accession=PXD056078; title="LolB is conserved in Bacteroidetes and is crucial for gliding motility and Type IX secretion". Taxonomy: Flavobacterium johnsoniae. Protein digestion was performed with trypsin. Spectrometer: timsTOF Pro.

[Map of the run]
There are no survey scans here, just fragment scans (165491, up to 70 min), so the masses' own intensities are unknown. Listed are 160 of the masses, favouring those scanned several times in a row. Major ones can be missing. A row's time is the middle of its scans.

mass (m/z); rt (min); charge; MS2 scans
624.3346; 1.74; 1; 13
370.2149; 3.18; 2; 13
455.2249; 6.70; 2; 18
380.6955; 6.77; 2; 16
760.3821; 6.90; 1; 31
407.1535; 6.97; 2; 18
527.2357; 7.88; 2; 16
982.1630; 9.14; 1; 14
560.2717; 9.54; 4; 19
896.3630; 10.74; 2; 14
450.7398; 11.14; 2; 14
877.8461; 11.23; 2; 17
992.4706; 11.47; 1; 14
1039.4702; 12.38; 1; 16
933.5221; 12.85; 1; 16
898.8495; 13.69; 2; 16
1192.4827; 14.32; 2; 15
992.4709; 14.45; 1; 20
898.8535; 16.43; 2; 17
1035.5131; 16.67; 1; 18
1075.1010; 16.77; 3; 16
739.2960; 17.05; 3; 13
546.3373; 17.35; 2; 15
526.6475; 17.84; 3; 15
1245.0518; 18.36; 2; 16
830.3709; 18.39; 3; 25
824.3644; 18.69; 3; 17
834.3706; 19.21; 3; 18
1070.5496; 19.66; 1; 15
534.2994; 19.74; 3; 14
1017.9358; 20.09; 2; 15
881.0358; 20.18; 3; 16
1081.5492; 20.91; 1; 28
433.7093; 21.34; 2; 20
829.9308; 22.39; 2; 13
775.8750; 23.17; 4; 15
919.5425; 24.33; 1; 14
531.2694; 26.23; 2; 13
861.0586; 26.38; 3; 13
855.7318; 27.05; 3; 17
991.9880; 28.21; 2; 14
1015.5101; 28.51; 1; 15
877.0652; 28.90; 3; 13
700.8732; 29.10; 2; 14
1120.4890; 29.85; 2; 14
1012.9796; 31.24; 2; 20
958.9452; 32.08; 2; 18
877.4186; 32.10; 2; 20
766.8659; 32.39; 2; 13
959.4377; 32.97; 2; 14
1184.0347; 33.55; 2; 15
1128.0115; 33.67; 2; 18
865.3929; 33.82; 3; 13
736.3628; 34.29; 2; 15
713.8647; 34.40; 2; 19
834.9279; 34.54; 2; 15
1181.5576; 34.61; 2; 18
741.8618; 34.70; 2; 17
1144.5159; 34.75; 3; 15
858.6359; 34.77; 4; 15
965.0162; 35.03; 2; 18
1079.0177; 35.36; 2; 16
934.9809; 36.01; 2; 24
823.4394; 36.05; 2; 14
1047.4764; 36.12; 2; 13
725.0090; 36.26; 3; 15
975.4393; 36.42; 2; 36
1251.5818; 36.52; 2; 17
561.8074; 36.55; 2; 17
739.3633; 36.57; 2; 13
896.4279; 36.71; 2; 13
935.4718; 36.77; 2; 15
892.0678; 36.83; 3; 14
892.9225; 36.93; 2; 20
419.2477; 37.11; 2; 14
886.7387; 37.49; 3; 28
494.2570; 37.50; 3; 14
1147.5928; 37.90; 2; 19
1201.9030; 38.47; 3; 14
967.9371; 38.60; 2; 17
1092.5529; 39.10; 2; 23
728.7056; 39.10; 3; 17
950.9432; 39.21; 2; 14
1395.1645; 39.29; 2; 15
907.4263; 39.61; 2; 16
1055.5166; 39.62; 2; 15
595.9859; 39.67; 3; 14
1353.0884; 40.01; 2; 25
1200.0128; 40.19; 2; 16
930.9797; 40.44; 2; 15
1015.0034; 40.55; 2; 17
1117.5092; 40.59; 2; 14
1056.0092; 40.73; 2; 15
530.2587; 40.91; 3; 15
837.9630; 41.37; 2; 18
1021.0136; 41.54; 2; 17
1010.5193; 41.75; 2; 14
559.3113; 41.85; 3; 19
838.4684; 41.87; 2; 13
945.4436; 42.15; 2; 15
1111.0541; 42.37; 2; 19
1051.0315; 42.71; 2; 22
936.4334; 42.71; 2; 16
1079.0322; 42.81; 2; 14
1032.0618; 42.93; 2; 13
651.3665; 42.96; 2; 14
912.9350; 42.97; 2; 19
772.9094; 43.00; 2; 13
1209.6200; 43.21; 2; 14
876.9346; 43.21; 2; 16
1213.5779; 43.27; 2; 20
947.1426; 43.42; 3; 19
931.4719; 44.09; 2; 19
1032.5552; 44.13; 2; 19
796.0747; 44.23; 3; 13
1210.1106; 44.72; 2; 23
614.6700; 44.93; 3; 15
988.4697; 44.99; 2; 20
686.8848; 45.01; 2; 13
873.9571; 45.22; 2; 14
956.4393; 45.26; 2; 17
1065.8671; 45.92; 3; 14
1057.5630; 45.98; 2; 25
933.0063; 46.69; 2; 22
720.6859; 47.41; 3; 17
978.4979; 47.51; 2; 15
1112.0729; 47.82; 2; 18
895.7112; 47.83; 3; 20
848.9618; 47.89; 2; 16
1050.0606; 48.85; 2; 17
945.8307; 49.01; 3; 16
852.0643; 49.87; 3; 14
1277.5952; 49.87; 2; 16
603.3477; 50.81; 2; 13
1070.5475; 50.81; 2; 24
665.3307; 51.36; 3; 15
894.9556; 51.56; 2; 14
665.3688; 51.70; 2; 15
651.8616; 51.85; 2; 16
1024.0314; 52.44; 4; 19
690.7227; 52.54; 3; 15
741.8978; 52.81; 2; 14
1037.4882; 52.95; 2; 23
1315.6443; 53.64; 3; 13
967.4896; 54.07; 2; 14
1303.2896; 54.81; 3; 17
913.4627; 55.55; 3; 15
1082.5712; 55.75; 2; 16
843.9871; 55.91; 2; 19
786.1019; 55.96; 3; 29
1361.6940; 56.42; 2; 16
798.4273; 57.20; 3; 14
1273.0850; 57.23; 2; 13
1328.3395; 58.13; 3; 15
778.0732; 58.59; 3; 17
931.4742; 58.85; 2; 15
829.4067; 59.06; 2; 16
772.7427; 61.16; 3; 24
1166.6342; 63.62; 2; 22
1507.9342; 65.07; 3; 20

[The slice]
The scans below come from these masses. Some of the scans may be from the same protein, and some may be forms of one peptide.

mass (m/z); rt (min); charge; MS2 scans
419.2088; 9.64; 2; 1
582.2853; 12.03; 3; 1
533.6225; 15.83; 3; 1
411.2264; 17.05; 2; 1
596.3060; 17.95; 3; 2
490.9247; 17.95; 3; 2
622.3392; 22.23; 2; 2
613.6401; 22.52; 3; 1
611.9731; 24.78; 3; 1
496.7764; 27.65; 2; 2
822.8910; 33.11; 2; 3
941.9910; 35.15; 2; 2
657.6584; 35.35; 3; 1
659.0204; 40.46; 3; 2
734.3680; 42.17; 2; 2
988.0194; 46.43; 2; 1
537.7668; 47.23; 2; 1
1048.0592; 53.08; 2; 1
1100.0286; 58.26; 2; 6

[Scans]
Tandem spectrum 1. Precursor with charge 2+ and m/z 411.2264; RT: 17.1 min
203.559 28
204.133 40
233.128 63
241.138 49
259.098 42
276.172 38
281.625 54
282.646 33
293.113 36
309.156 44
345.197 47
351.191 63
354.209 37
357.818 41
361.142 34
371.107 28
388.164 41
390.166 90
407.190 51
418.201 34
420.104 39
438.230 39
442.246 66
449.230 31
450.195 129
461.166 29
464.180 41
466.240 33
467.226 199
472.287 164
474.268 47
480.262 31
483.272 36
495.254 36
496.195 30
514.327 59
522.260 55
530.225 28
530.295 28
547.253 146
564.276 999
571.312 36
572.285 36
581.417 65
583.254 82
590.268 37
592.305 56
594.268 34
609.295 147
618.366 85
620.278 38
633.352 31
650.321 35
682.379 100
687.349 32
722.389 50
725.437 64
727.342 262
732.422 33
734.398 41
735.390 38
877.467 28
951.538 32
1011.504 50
Top candidate: VINGSFGK
Chance of being right: 0.90
From: Peptidase families S8 and S53, subtilisin, kexin, sedolisin (Fjoh_1190, A5FKP7)
Peaks accounted for:
- y2, 204.133
- y4, 438.230
- y5, 495.254
- y6, 609.295

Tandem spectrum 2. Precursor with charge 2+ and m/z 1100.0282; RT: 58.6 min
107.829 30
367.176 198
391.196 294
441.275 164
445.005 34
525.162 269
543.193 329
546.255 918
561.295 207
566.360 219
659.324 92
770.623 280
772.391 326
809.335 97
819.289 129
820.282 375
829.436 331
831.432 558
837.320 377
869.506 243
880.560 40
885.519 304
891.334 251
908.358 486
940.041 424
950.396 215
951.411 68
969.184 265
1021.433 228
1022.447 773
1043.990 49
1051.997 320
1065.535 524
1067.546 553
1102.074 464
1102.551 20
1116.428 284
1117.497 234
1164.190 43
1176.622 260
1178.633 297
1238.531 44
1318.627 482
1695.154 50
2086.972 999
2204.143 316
Top candidate: unassigned

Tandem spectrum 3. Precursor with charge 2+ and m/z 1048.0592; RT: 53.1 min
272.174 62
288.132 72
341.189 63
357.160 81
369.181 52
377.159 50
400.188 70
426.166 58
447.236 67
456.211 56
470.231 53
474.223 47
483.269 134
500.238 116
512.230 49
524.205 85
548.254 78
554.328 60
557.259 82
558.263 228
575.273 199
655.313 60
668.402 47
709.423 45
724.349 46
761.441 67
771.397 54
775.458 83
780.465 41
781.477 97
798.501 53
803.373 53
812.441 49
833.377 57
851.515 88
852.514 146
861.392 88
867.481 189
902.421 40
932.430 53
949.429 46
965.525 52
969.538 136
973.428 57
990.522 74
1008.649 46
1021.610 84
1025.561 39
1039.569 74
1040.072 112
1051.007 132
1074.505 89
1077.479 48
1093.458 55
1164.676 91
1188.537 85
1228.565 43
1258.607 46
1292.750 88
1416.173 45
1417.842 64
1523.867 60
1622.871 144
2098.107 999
Top candidate: unassigned

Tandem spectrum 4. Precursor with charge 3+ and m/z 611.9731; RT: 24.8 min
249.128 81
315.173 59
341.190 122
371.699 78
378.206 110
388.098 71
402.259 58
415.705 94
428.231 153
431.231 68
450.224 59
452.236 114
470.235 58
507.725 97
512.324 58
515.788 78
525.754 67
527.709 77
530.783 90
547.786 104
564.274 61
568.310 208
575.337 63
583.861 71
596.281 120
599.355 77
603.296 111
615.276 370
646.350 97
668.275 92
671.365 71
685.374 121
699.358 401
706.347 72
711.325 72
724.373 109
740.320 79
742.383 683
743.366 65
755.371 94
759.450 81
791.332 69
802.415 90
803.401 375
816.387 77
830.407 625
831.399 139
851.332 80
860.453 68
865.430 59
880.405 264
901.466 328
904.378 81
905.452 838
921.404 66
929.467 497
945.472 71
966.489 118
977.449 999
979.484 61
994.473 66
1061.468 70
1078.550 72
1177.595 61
Top candidate: LNRPAM[Oxidation]MVYGGSIHSGK
Chance of being right: 0.80
Alternative assignments: LNRPSMMVYGGSIHSGK (prob. 0.10)
Different peptides fit this precursor.
Peaks accounted for (best match):
- y4, 428.231
- y7, 685.374
- y8, 742.383
- y8++, 371.699
- y9, 905.452
- b6, 699.358
- b7, 830.407
- b7++, 415.705
- b8, 929.467
- y8-H2O, 724.373
- a6, 671.365
- a7, 802.415

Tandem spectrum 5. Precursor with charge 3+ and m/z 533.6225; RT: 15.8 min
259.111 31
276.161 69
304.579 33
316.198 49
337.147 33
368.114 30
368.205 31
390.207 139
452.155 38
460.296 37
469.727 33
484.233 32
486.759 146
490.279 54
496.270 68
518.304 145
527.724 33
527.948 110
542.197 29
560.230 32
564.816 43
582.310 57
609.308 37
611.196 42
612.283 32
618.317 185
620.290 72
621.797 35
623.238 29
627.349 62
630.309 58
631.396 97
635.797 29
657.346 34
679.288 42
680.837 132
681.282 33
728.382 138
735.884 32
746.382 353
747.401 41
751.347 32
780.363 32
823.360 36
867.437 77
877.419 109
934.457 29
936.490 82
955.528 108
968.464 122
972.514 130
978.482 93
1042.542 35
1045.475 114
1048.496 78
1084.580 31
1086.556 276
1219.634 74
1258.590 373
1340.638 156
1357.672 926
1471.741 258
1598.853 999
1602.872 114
Top candidate: KIVGDNPEDIKNTR
Chance of being right: 0.99
From: Peptidase families S8 and S53, subtilisin, kexin, sedolisin (Fjoh_1190, A5FKP7)
Peaks accounted for:
- y3, 390.207
- y4, 518.304
- y5, 631.396
- y5++, 316.198
- y8, 972.514
- y8++, 486.759
- y9, 1086.556
- y11, 1258.590
- y12, 1357.672
- y13++, 735.884
- b6, 627.349
- b9, 968.464
- y12-NH3, 1340.638
- b5-NH3, 496.270
- prec-NH3+++, 527.948
- prec, 1598.853

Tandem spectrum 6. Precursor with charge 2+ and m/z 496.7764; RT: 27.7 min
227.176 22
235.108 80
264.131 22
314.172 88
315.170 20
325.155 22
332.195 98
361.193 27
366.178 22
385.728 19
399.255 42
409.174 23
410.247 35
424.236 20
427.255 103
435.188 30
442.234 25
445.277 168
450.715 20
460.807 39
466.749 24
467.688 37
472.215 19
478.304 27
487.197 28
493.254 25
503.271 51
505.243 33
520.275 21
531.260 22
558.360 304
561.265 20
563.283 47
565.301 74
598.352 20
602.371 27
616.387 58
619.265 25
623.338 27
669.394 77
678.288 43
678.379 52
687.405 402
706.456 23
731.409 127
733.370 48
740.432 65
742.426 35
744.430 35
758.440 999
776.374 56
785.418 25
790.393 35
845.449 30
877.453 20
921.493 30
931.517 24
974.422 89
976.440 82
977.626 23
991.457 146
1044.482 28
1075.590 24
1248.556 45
Top candidate: AYAELLQGK
Chance of being right: 0.99
From: Peptidase families S8 and S53, subtilisin, kexin, sedolisin (Fjoh_1190, A5FKP7)
Peaks accounted for:
- y3, 332.195
- y4, 445.277
- y5, 558.360
- y6, 687.405
- y7, 758.440
- b2, 235.108
- b4, 435.188
- y3-NH3, 315.170
- y6-H2O, 669.394
- y7-H2O, 740.432
- LL internal, 227.176
- AEL internal, 314.172
- AELL internal, 427.255

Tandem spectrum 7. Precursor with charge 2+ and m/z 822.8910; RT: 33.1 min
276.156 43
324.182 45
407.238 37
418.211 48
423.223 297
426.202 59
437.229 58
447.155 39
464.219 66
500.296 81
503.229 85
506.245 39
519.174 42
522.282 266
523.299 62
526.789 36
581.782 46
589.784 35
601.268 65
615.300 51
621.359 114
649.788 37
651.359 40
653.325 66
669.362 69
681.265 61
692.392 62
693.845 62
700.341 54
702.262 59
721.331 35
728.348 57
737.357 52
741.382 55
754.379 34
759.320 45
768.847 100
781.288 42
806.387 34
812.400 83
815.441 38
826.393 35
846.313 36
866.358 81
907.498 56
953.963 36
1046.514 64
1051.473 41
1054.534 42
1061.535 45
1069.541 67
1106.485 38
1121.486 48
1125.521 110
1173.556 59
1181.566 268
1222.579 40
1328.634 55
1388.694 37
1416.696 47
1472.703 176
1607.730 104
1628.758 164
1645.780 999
Top candidate: TASGFGGC[Carbamidomethyl]NTAVVFEK
Chance of being right: 0.99
From: Beta-ketoacyl synthase (Fjoh_1093, A5FKY7)
Peaks accounted for:
- y2, 276.156
- y3, 423.223
- y4, 522.282
- y5, 621.359
- y6, 692.392
- y8, 907.498
- y11, 1181.566
- y12, 1328.634
- y14, 1472.703
- b5, 464.219
- b6-H2O, 503.229
Probably co-isolated: VQIEQAYGTYIDSR, 2+, precursor 821.91. Ions: y5 653.325, b6 669.362, y6 754.379, y10 1173.556

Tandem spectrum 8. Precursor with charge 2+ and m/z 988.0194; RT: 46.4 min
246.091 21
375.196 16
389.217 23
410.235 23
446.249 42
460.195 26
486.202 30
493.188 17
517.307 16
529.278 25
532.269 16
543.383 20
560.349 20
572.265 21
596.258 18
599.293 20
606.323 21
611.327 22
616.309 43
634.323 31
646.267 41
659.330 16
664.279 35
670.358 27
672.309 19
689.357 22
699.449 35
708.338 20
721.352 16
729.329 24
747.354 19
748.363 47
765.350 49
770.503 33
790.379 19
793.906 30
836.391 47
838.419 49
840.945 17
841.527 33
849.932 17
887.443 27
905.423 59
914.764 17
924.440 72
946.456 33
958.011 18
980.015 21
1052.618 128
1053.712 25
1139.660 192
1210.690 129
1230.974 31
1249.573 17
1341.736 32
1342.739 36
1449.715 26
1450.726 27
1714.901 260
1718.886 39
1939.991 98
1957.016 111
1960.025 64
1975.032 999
Top candidate: FLQGTSMASPNAAGVAALIR
Chance of being right: 0.90
From: Peptidase families S8 and S53, subtilisin, kexin, sedolisin (Fjoh_1190, A5FKP7)
Peaks accounted for:
- y7, 699.449
- y8, 770.503
- y9, 841.527
- y11, 1052.618
- y12, 1139.660
- y13, 1210.690
- y14, 1341.736
- y17++, 793.906
- y18, 1714.901
- b3, 389.217
- b6, 634.323
- b7, 765.350
- b8, 836.391
- b5-H2O, 529.278
- b6-H2O, 616.309
- b7-H2O, 747.354
- b9-H2O, 905.423
- a6, 606.323
- prec, 1975.032
- y14 isotope, 1342.739

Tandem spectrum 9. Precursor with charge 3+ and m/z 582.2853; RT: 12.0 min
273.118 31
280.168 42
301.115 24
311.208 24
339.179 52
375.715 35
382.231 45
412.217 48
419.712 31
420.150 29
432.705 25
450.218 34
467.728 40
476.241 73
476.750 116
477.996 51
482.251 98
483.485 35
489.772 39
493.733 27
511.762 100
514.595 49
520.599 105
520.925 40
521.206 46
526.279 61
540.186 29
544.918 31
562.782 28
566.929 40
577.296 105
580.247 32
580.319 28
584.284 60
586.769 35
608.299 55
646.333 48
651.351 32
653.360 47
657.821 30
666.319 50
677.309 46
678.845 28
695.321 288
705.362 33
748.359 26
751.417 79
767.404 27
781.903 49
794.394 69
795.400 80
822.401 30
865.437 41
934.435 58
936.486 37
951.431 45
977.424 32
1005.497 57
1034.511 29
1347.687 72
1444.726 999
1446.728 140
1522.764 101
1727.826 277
Top candidate: GENPGEKPAAVSSAESSK
Chance of being right: 0.90
From: Peptidase families S8 and S53, subtilisin, kexin, sedolisin (Fjoh_1190, A5FKP7)
Peaks accounted for:
- y4, 450.218
- y6, 608.299
- y7, 695.321
- y8, 794.394
- y9, 865.437
- y14, 1347.687
- y15, 1444.726
- y15+++, 482.251
- b3, 301.115
- y7-H2O, 677.309
- b10-NH3, 934.435
- a3, 273.118

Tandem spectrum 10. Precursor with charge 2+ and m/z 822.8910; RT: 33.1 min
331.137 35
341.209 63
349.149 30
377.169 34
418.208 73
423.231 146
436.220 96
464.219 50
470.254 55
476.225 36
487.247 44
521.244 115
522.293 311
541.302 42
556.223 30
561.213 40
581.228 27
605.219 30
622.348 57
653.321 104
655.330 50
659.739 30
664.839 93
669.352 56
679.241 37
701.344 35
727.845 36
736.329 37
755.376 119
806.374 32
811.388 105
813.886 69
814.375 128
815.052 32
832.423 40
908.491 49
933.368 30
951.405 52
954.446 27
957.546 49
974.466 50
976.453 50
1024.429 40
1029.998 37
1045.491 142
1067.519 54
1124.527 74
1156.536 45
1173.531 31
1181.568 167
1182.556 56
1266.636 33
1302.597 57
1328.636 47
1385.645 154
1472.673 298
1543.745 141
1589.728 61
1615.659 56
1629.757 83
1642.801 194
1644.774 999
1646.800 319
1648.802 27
The same precursor as scan 7 and at about the same time. Recurring here: that scan's b5, y3, y4, y11, y12 and y14.
Top candidate: TASGFGGC[Carbamidomethyl]NTAVVFEK
Chance of being right: 0.99
From: Beta-ketoacyl synthase (Fjoh_1093, A5FKY7)
Peaks accounted for:
- y3, 423.231
- y4, 522.293
- y9, 1067.519
- y10, 1124.527
- y11, 1181.568
- y12, 1328.636
- y13, 1385.645
- y14, 1472.673
- y15, 1543.745
- b5, 464.219
- b6, 521.244
- b11, 1024.429
- y14-H2O++, 727.845
- a5, 436.220
- prec-H2O++, 813.886
- prec-NH3++, 814.375
- prec, 1644.774
Probably co-isolated: VQIEQAYGTYIDSR, 2+, precursor 821.91. Ions: b7 832.423, y8 974.466, b11 1266.636, y11 1302.597

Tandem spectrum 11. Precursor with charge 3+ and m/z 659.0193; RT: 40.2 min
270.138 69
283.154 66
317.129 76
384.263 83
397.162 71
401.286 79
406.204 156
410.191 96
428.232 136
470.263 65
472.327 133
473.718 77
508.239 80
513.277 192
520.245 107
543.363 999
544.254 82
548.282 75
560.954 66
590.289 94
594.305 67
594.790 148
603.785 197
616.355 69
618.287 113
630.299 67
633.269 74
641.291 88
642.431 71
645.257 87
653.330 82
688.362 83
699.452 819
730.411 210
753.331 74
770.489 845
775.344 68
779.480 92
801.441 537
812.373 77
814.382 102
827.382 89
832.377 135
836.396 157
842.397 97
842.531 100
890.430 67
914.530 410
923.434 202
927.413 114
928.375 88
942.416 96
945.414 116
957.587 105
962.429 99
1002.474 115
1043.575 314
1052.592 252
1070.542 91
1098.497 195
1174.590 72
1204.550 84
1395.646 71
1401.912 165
Same neutral mass as scan 8, at another charge, but 6 min earlier. The peaks in common include that scan's b8, y7 and y8.
Top candidate: FLQGTSMASPNAAGVAALIR
Chance of being right: 0.90
From: Peptidase families S8 and S53, subtilisin, kexin, sedolisin (Fjoh_1190, A5FKP7)
Peaks accounted for:
- y3, 401.286
- y4, 472.327
- y5, 543.363
- y6, 642.431
- y7, 699.452
- y8, 770.489
- b8, 836.396
- b9, 923.434
- y3-NH3, 384.263
- b4-H2O, 428.232
- b10-H2O, 1002.474

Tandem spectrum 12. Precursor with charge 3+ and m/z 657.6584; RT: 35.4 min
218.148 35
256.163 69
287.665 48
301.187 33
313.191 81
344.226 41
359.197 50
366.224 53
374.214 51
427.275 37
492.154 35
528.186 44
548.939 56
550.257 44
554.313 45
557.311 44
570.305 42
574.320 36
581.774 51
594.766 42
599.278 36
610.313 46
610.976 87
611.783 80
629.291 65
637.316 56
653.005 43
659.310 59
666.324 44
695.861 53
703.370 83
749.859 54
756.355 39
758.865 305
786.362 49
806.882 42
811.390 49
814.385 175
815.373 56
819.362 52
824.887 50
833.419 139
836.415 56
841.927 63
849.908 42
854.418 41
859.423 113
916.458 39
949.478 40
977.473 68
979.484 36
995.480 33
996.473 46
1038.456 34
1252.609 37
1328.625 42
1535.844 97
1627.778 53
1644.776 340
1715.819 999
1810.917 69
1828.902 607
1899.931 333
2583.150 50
Top candidate: AALAQYTEKYEEALQDK
Chance of being right: 0.99
From: Peptidase families S8 and S53, subtilisin, kexin, sedolisin (Fjoh_1190, A5FKP7)
Peaks accounted for:
- y5, 574.320
- y5++, 287.665
- y6, 703.370
- y8, 995.480
- y10, 1252.609
- y12++, 758.865
- y13, 1644.776
- y14, 1715.819
- y15, 1828.902
- y16, 1899.931
- b3, 256.163
- y7-H2O, 814.385
- y7-NH3, 815.373
- y8-H2O, 977.473
- y12-H2O++, 749.859
- y13-NH3, 1627.778
- y14-NH3++, 849.908
- y15-H2O, 1810.917

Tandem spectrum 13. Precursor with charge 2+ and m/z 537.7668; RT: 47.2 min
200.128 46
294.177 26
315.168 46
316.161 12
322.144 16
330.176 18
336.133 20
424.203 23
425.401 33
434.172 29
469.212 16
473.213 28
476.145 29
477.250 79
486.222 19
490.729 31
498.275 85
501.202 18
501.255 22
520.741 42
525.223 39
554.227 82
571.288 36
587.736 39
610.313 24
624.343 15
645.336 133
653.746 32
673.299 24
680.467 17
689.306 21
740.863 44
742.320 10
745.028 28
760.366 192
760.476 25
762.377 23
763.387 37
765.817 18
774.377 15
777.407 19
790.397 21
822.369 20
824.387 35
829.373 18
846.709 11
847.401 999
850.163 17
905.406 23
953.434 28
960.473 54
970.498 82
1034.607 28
Top candidate: NISDFFGFK
Chance of being right: 0.99
From: Beta-ketoacyl synthase (Fjoh_1093, A5FKY7)
Peaks accounted for:
- y2, 294.177
- y4, 498.275
- y5, 645.336
- y6, 760.366
- y7, 847.401
- y7++, 424.203
- y8, 960.473
- b3, 315.168
- y7-H2O, 829.373

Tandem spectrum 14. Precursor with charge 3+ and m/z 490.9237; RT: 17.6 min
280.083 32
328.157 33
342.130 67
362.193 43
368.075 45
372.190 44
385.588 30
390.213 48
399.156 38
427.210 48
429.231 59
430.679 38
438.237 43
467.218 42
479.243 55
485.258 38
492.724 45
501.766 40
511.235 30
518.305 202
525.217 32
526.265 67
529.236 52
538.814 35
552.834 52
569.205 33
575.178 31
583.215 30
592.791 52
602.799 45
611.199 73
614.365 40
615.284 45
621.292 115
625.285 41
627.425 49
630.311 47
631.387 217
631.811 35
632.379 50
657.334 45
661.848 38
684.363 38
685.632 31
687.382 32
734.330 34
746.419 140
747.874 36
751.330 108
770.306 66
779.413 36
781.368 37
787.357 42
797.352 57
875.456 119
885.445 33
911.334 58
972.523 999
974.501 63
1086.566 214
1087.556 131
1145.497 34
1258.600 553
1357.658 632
Relative to scan 5, the neutral mass is about 128.10 Da lighter. Shared peaks include that scan's y3, y4, y5, y8, y9, y11 and y12.
Top candidate: IVGDNPEDIKNTR
Chance of being right: 0.99
From: Peptidase families S8 and S53, subtilisin, kexin, sedolisin (Fjoh_1190, A5FKP7)
Peaks accounted for:
- y3, 390.213
- y4, 518.305
- y5, 631.387
- y6, 746.419
- y7, 875.456
- y7++, 438.237
- y8, 972.523
- y9, 1086.566
- y11, 1258.600
- y12, 1357.658
- y5-NH3, 614.365
- y7-H2O++, 429.231
- y10-NH3++, 592.791
- y11-NH3++, 621.292
- PED internal, 342.130

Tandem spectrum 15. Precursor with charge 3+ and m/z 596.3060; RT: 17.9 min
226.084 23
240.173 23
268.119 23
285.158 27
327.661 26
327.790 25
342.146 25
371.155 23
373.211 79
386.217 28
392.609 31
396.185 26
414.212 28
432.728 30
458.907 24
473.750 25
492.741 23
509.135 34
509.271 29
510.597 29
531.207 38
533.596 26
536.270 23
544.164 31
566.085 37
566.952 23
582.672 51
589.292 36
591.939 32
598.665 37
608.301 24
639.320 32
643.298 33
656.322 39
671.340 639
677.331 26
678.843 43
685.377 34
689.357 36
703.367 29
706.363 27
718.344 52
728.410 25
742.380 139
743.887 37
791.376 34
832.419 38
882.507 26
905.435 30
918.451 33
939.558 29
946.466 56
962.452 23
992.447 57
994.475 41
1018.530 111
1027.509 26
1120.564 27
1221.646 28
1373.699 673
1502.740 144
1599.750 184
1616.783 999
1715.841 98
Top candidate: unidentified

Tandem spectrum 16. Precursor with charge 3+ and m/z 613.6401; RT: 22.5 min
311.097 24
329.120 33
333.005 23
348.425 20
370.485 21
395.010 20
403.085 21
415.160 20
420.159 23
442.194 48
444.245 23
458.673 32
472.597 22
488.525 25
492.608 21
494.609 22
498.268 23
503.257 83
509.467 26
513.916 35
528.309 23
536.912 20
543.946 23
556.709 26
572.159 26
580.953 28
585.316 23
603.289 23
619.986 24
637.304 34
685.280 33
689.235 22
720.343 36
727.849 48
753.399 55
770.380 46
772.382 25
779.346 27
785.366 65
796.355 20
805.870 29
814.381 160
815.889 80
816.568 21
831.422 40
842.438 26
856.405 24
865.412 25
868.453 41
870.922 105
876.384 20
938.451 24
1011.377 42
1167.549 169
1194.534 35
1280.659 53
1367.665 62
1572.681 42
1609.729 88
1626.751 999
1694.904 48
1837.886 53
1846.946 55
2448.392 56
Top candidate: VIGDSSINDANHISGPSR
Chance of being right: 0.90
From: Beta-ketoacyl synthase (Fjoh_1093, A5FKY7)
Peaks accounted for:
- y5, 503.257
- y7, 753.399
- y11, 1167.549
- y13, 1367.665
- y14++, 727.849
- y15++, 785.366
- y16, 1626.751
- y16-NH3, 1609.729
- NDAN internal, 415.160

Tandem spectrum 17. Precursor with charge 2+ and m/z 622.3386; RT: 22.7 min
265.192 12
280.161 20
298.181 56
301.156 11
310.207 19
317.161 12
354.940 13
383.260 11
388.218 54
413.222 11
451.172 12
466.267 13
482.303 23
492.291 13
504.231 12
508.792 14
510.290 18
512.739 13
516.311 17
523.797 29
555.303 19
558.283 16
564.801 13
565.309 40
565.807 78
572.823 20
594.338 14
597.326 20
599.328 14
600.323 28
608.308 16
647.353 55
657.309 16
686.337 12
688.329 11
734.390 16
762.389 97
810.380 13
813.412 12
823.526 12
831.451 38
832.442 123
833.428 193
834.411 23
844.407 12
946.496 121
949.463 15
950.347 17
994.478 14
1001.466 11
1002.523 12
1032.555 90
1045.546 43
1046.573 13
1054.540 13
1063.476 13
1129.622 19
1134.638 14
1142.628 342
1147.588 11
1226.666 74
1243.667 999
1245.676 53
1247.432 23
Top candidate: TPVLADMKPSGK
Chance of being right: 0.99
From: Dihydroxy-acid dehydratase (ilvD, A0A1M6TPX7)
Peaks accounted for:
- y4, 388.218
- y5, 516.311
- y6, 647.353
- y7, 762.389
- y8, 833.428
- y9, 946.496
- y11, 1142.628
- b3, 298.181
- b5, 482.303
- b6, 597.326
- b3-H2O, 280.161

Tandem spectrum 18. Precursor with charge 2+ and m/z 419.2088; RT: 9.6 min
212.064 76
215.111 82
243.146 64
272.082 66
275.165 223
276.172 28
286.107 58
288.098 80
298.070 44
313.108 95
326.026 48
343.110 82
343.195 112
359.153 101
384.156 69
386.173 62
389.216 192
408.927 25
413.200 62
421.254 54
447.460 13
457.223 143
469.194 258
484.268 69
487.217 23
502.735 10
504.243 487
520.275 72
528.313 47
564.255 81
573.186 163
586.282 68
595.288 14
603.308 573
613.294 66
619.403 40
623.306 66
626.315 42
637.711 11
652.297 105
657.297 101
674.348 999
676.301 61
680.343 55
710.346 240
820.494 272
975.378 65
Top candidate: YAVDNGAK
Chance of being right: 0.99
From: Peptidase families S8 and S53, subtilisin, kexin, sedolisin (Fjoh_1190, A5FKP7)
Peaks accounted for:
- y4, 389.216
- y5, 504.243
- y6, 603.308
- y7, 674.348
- y5-NH3, 487.217
- y6-NH3, 586.282

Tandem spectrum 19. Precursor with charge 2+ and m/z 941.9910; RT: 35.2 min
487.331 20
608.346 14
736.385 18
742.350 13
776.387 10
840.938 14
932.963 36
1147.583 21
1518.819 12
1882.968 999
Top candidate: TTYKLEDLSTITSADPK
Chance of being right: 0.60
Alternative assignments: another sequence or form (prob. 0.40)
From: Peptidase families S8 and S53, subtilisin, kexin, sedolisin (Fjoh_1190, A5FKP7), if the peptide is right
Peaks accounted for:
- y11, 1147.583
- y15++, 840.938
- b6, 736.385
- prec-H2O++, 932.963
- prec, 1882.968

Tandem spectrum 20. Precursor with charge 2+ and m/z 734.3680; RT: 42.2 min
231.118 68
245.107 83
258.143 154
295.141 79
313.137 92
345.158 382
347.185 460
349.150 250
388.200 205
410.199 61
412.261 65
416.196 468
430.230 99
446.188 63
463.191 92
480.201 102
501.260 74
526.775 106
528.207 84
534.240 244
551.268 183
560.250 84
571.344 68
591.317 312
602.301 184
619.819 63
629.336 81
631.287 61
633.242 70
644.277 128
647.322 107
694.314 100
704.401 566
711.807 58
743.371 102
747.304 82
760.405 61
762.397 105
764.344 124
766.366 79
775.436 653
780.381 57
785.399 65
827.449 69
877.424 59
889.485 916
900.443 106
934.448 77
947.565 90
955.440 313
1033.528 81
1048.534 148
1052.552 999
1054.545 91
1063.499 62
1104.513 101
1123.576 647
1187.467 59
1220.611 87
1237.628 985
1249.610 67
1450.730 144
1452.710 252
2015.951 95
Top candidate: MVNAYNALLMAEK
Chance of being right: 0.99
From: Peptidase families S8 and S53, subtilisin, kexin, sedolisin (Fjoh_1190, A5FKP7)
Peaks accounted for:
- y5, 591.317
- y6, 704.401
- y7, 775.436
- y8, 889.485
- y9, 1052.552
- y9++, 526.775
- y10, 1123.576
- y11, 1237.628
- b2, 231.118
- b3, 345.158
- b4, 416.196
- b7, 764.344
- b8, 877.424
- y2-H2O, 258.143
- y11-NH3, 1220.611
- b7-NH3, 747.304
- b10-NH3, 1104.513
- a4, 388.200
- NAY internal, 349.150
- NAYN internal, 463.191

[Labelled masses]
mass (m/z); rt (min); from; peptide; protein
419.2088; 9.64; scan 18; YAVDNGAK; Peptidase families S8 and S53, subtilisin, kexin, sedolisin (A5FKP7)
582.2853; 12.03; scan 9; GENPGEKPAAVSSAESSK; Peptidase families S8 and S53, subtilisin, kexin, sedolisin (A5FKP7)
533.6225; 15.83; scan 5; KIVGDNPEDIKNTR; Peptidase families S8 and S53, subtilisin, kexin, sedolisin (A5FKP7)
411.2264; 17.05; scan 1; VINGSFGK; Peptidase families S8 and S53, subtilisin, kexin, sedolisin (A5FKP7)
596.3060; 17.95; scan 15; unlabelled; -
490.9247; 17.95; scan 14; IVGDNPEDIKNTR; Peptidase families S8 and S53, subtilisin, kexin, sedolisin (A5FKP7)
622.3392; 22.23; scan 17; TPVLADMKPSGK; ilvD
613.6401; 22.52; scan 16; VIGDSSINDANHISGPSR; Beta-ketoacyl synthase (A5FKY7)
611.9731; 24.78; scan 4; LNRPAM[Oxidation]MVYGGSIHSGK (uncertain); -
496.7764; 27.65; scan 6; AYAELLQGK; Peptidase families S8 and S53, subtilisin, kexin, sedolisin (A5FKP7)
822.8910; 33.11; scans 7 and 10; TASGFGGC[Carbamidomethyl]NTAVVFEK; Beta-ketoacyl synthase (A5FKY7)
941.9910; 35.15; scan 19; TTYKLEDLSTITSADPK (uncertain); Peptidase families S8 and S53, subtilisin, kexin, sedolisin (A5FKP7), if the peptide is right
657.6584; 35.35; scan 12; AALAQYTEKYEEALQDK; Peptidase families S8 and S53, subtilisin, kexin, sedolisin (A5FKP7)
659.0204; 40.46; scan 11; FLQGTSMASPNAAGVAALIR; Peptidase families S8 and S53, subtilisin, kexin, sedolisin (A5FKP7)
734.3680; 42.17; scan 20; MVNAYNALLMAEK; Peptidase families S8 and S53, subtilisin, kexin, sedolisin (A5FKP7)
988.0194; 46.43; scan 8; FLQGTSMASPNAAGVAALIR; Peptidase families S8 and S53, subtilisin, kexin, sedolisin (A5FKP7)
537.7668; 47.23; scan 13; NISDFFGFK; Beta-ketoacyl synthase (A5FKY7)
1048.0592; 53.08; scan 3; unlabelled; -
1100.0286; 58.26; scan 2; unlabelled; -

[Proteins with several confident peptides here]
- Scans 1, 5, 6, 8, 9, 11, 12, 14, 18 and 20: 9 peptides of Peptidase families S8 and S53, subtilisin, kexin, sedolisin (Fjoh_1190, A5FKP7). These scans cover residues 73-81, 161-177, 261-274, 339-354, 457-476, 507-524 and 528-540 of its 544 residues. Scan 19 may belong here too.
- Scans 7, 10, 13 and 16: 3 peptides of Beta-ketoacyl synthase (Fjoh_1093, A5FKY7). These scans cover residues 129-137, 228-245 and 362-377 of its 379 residues.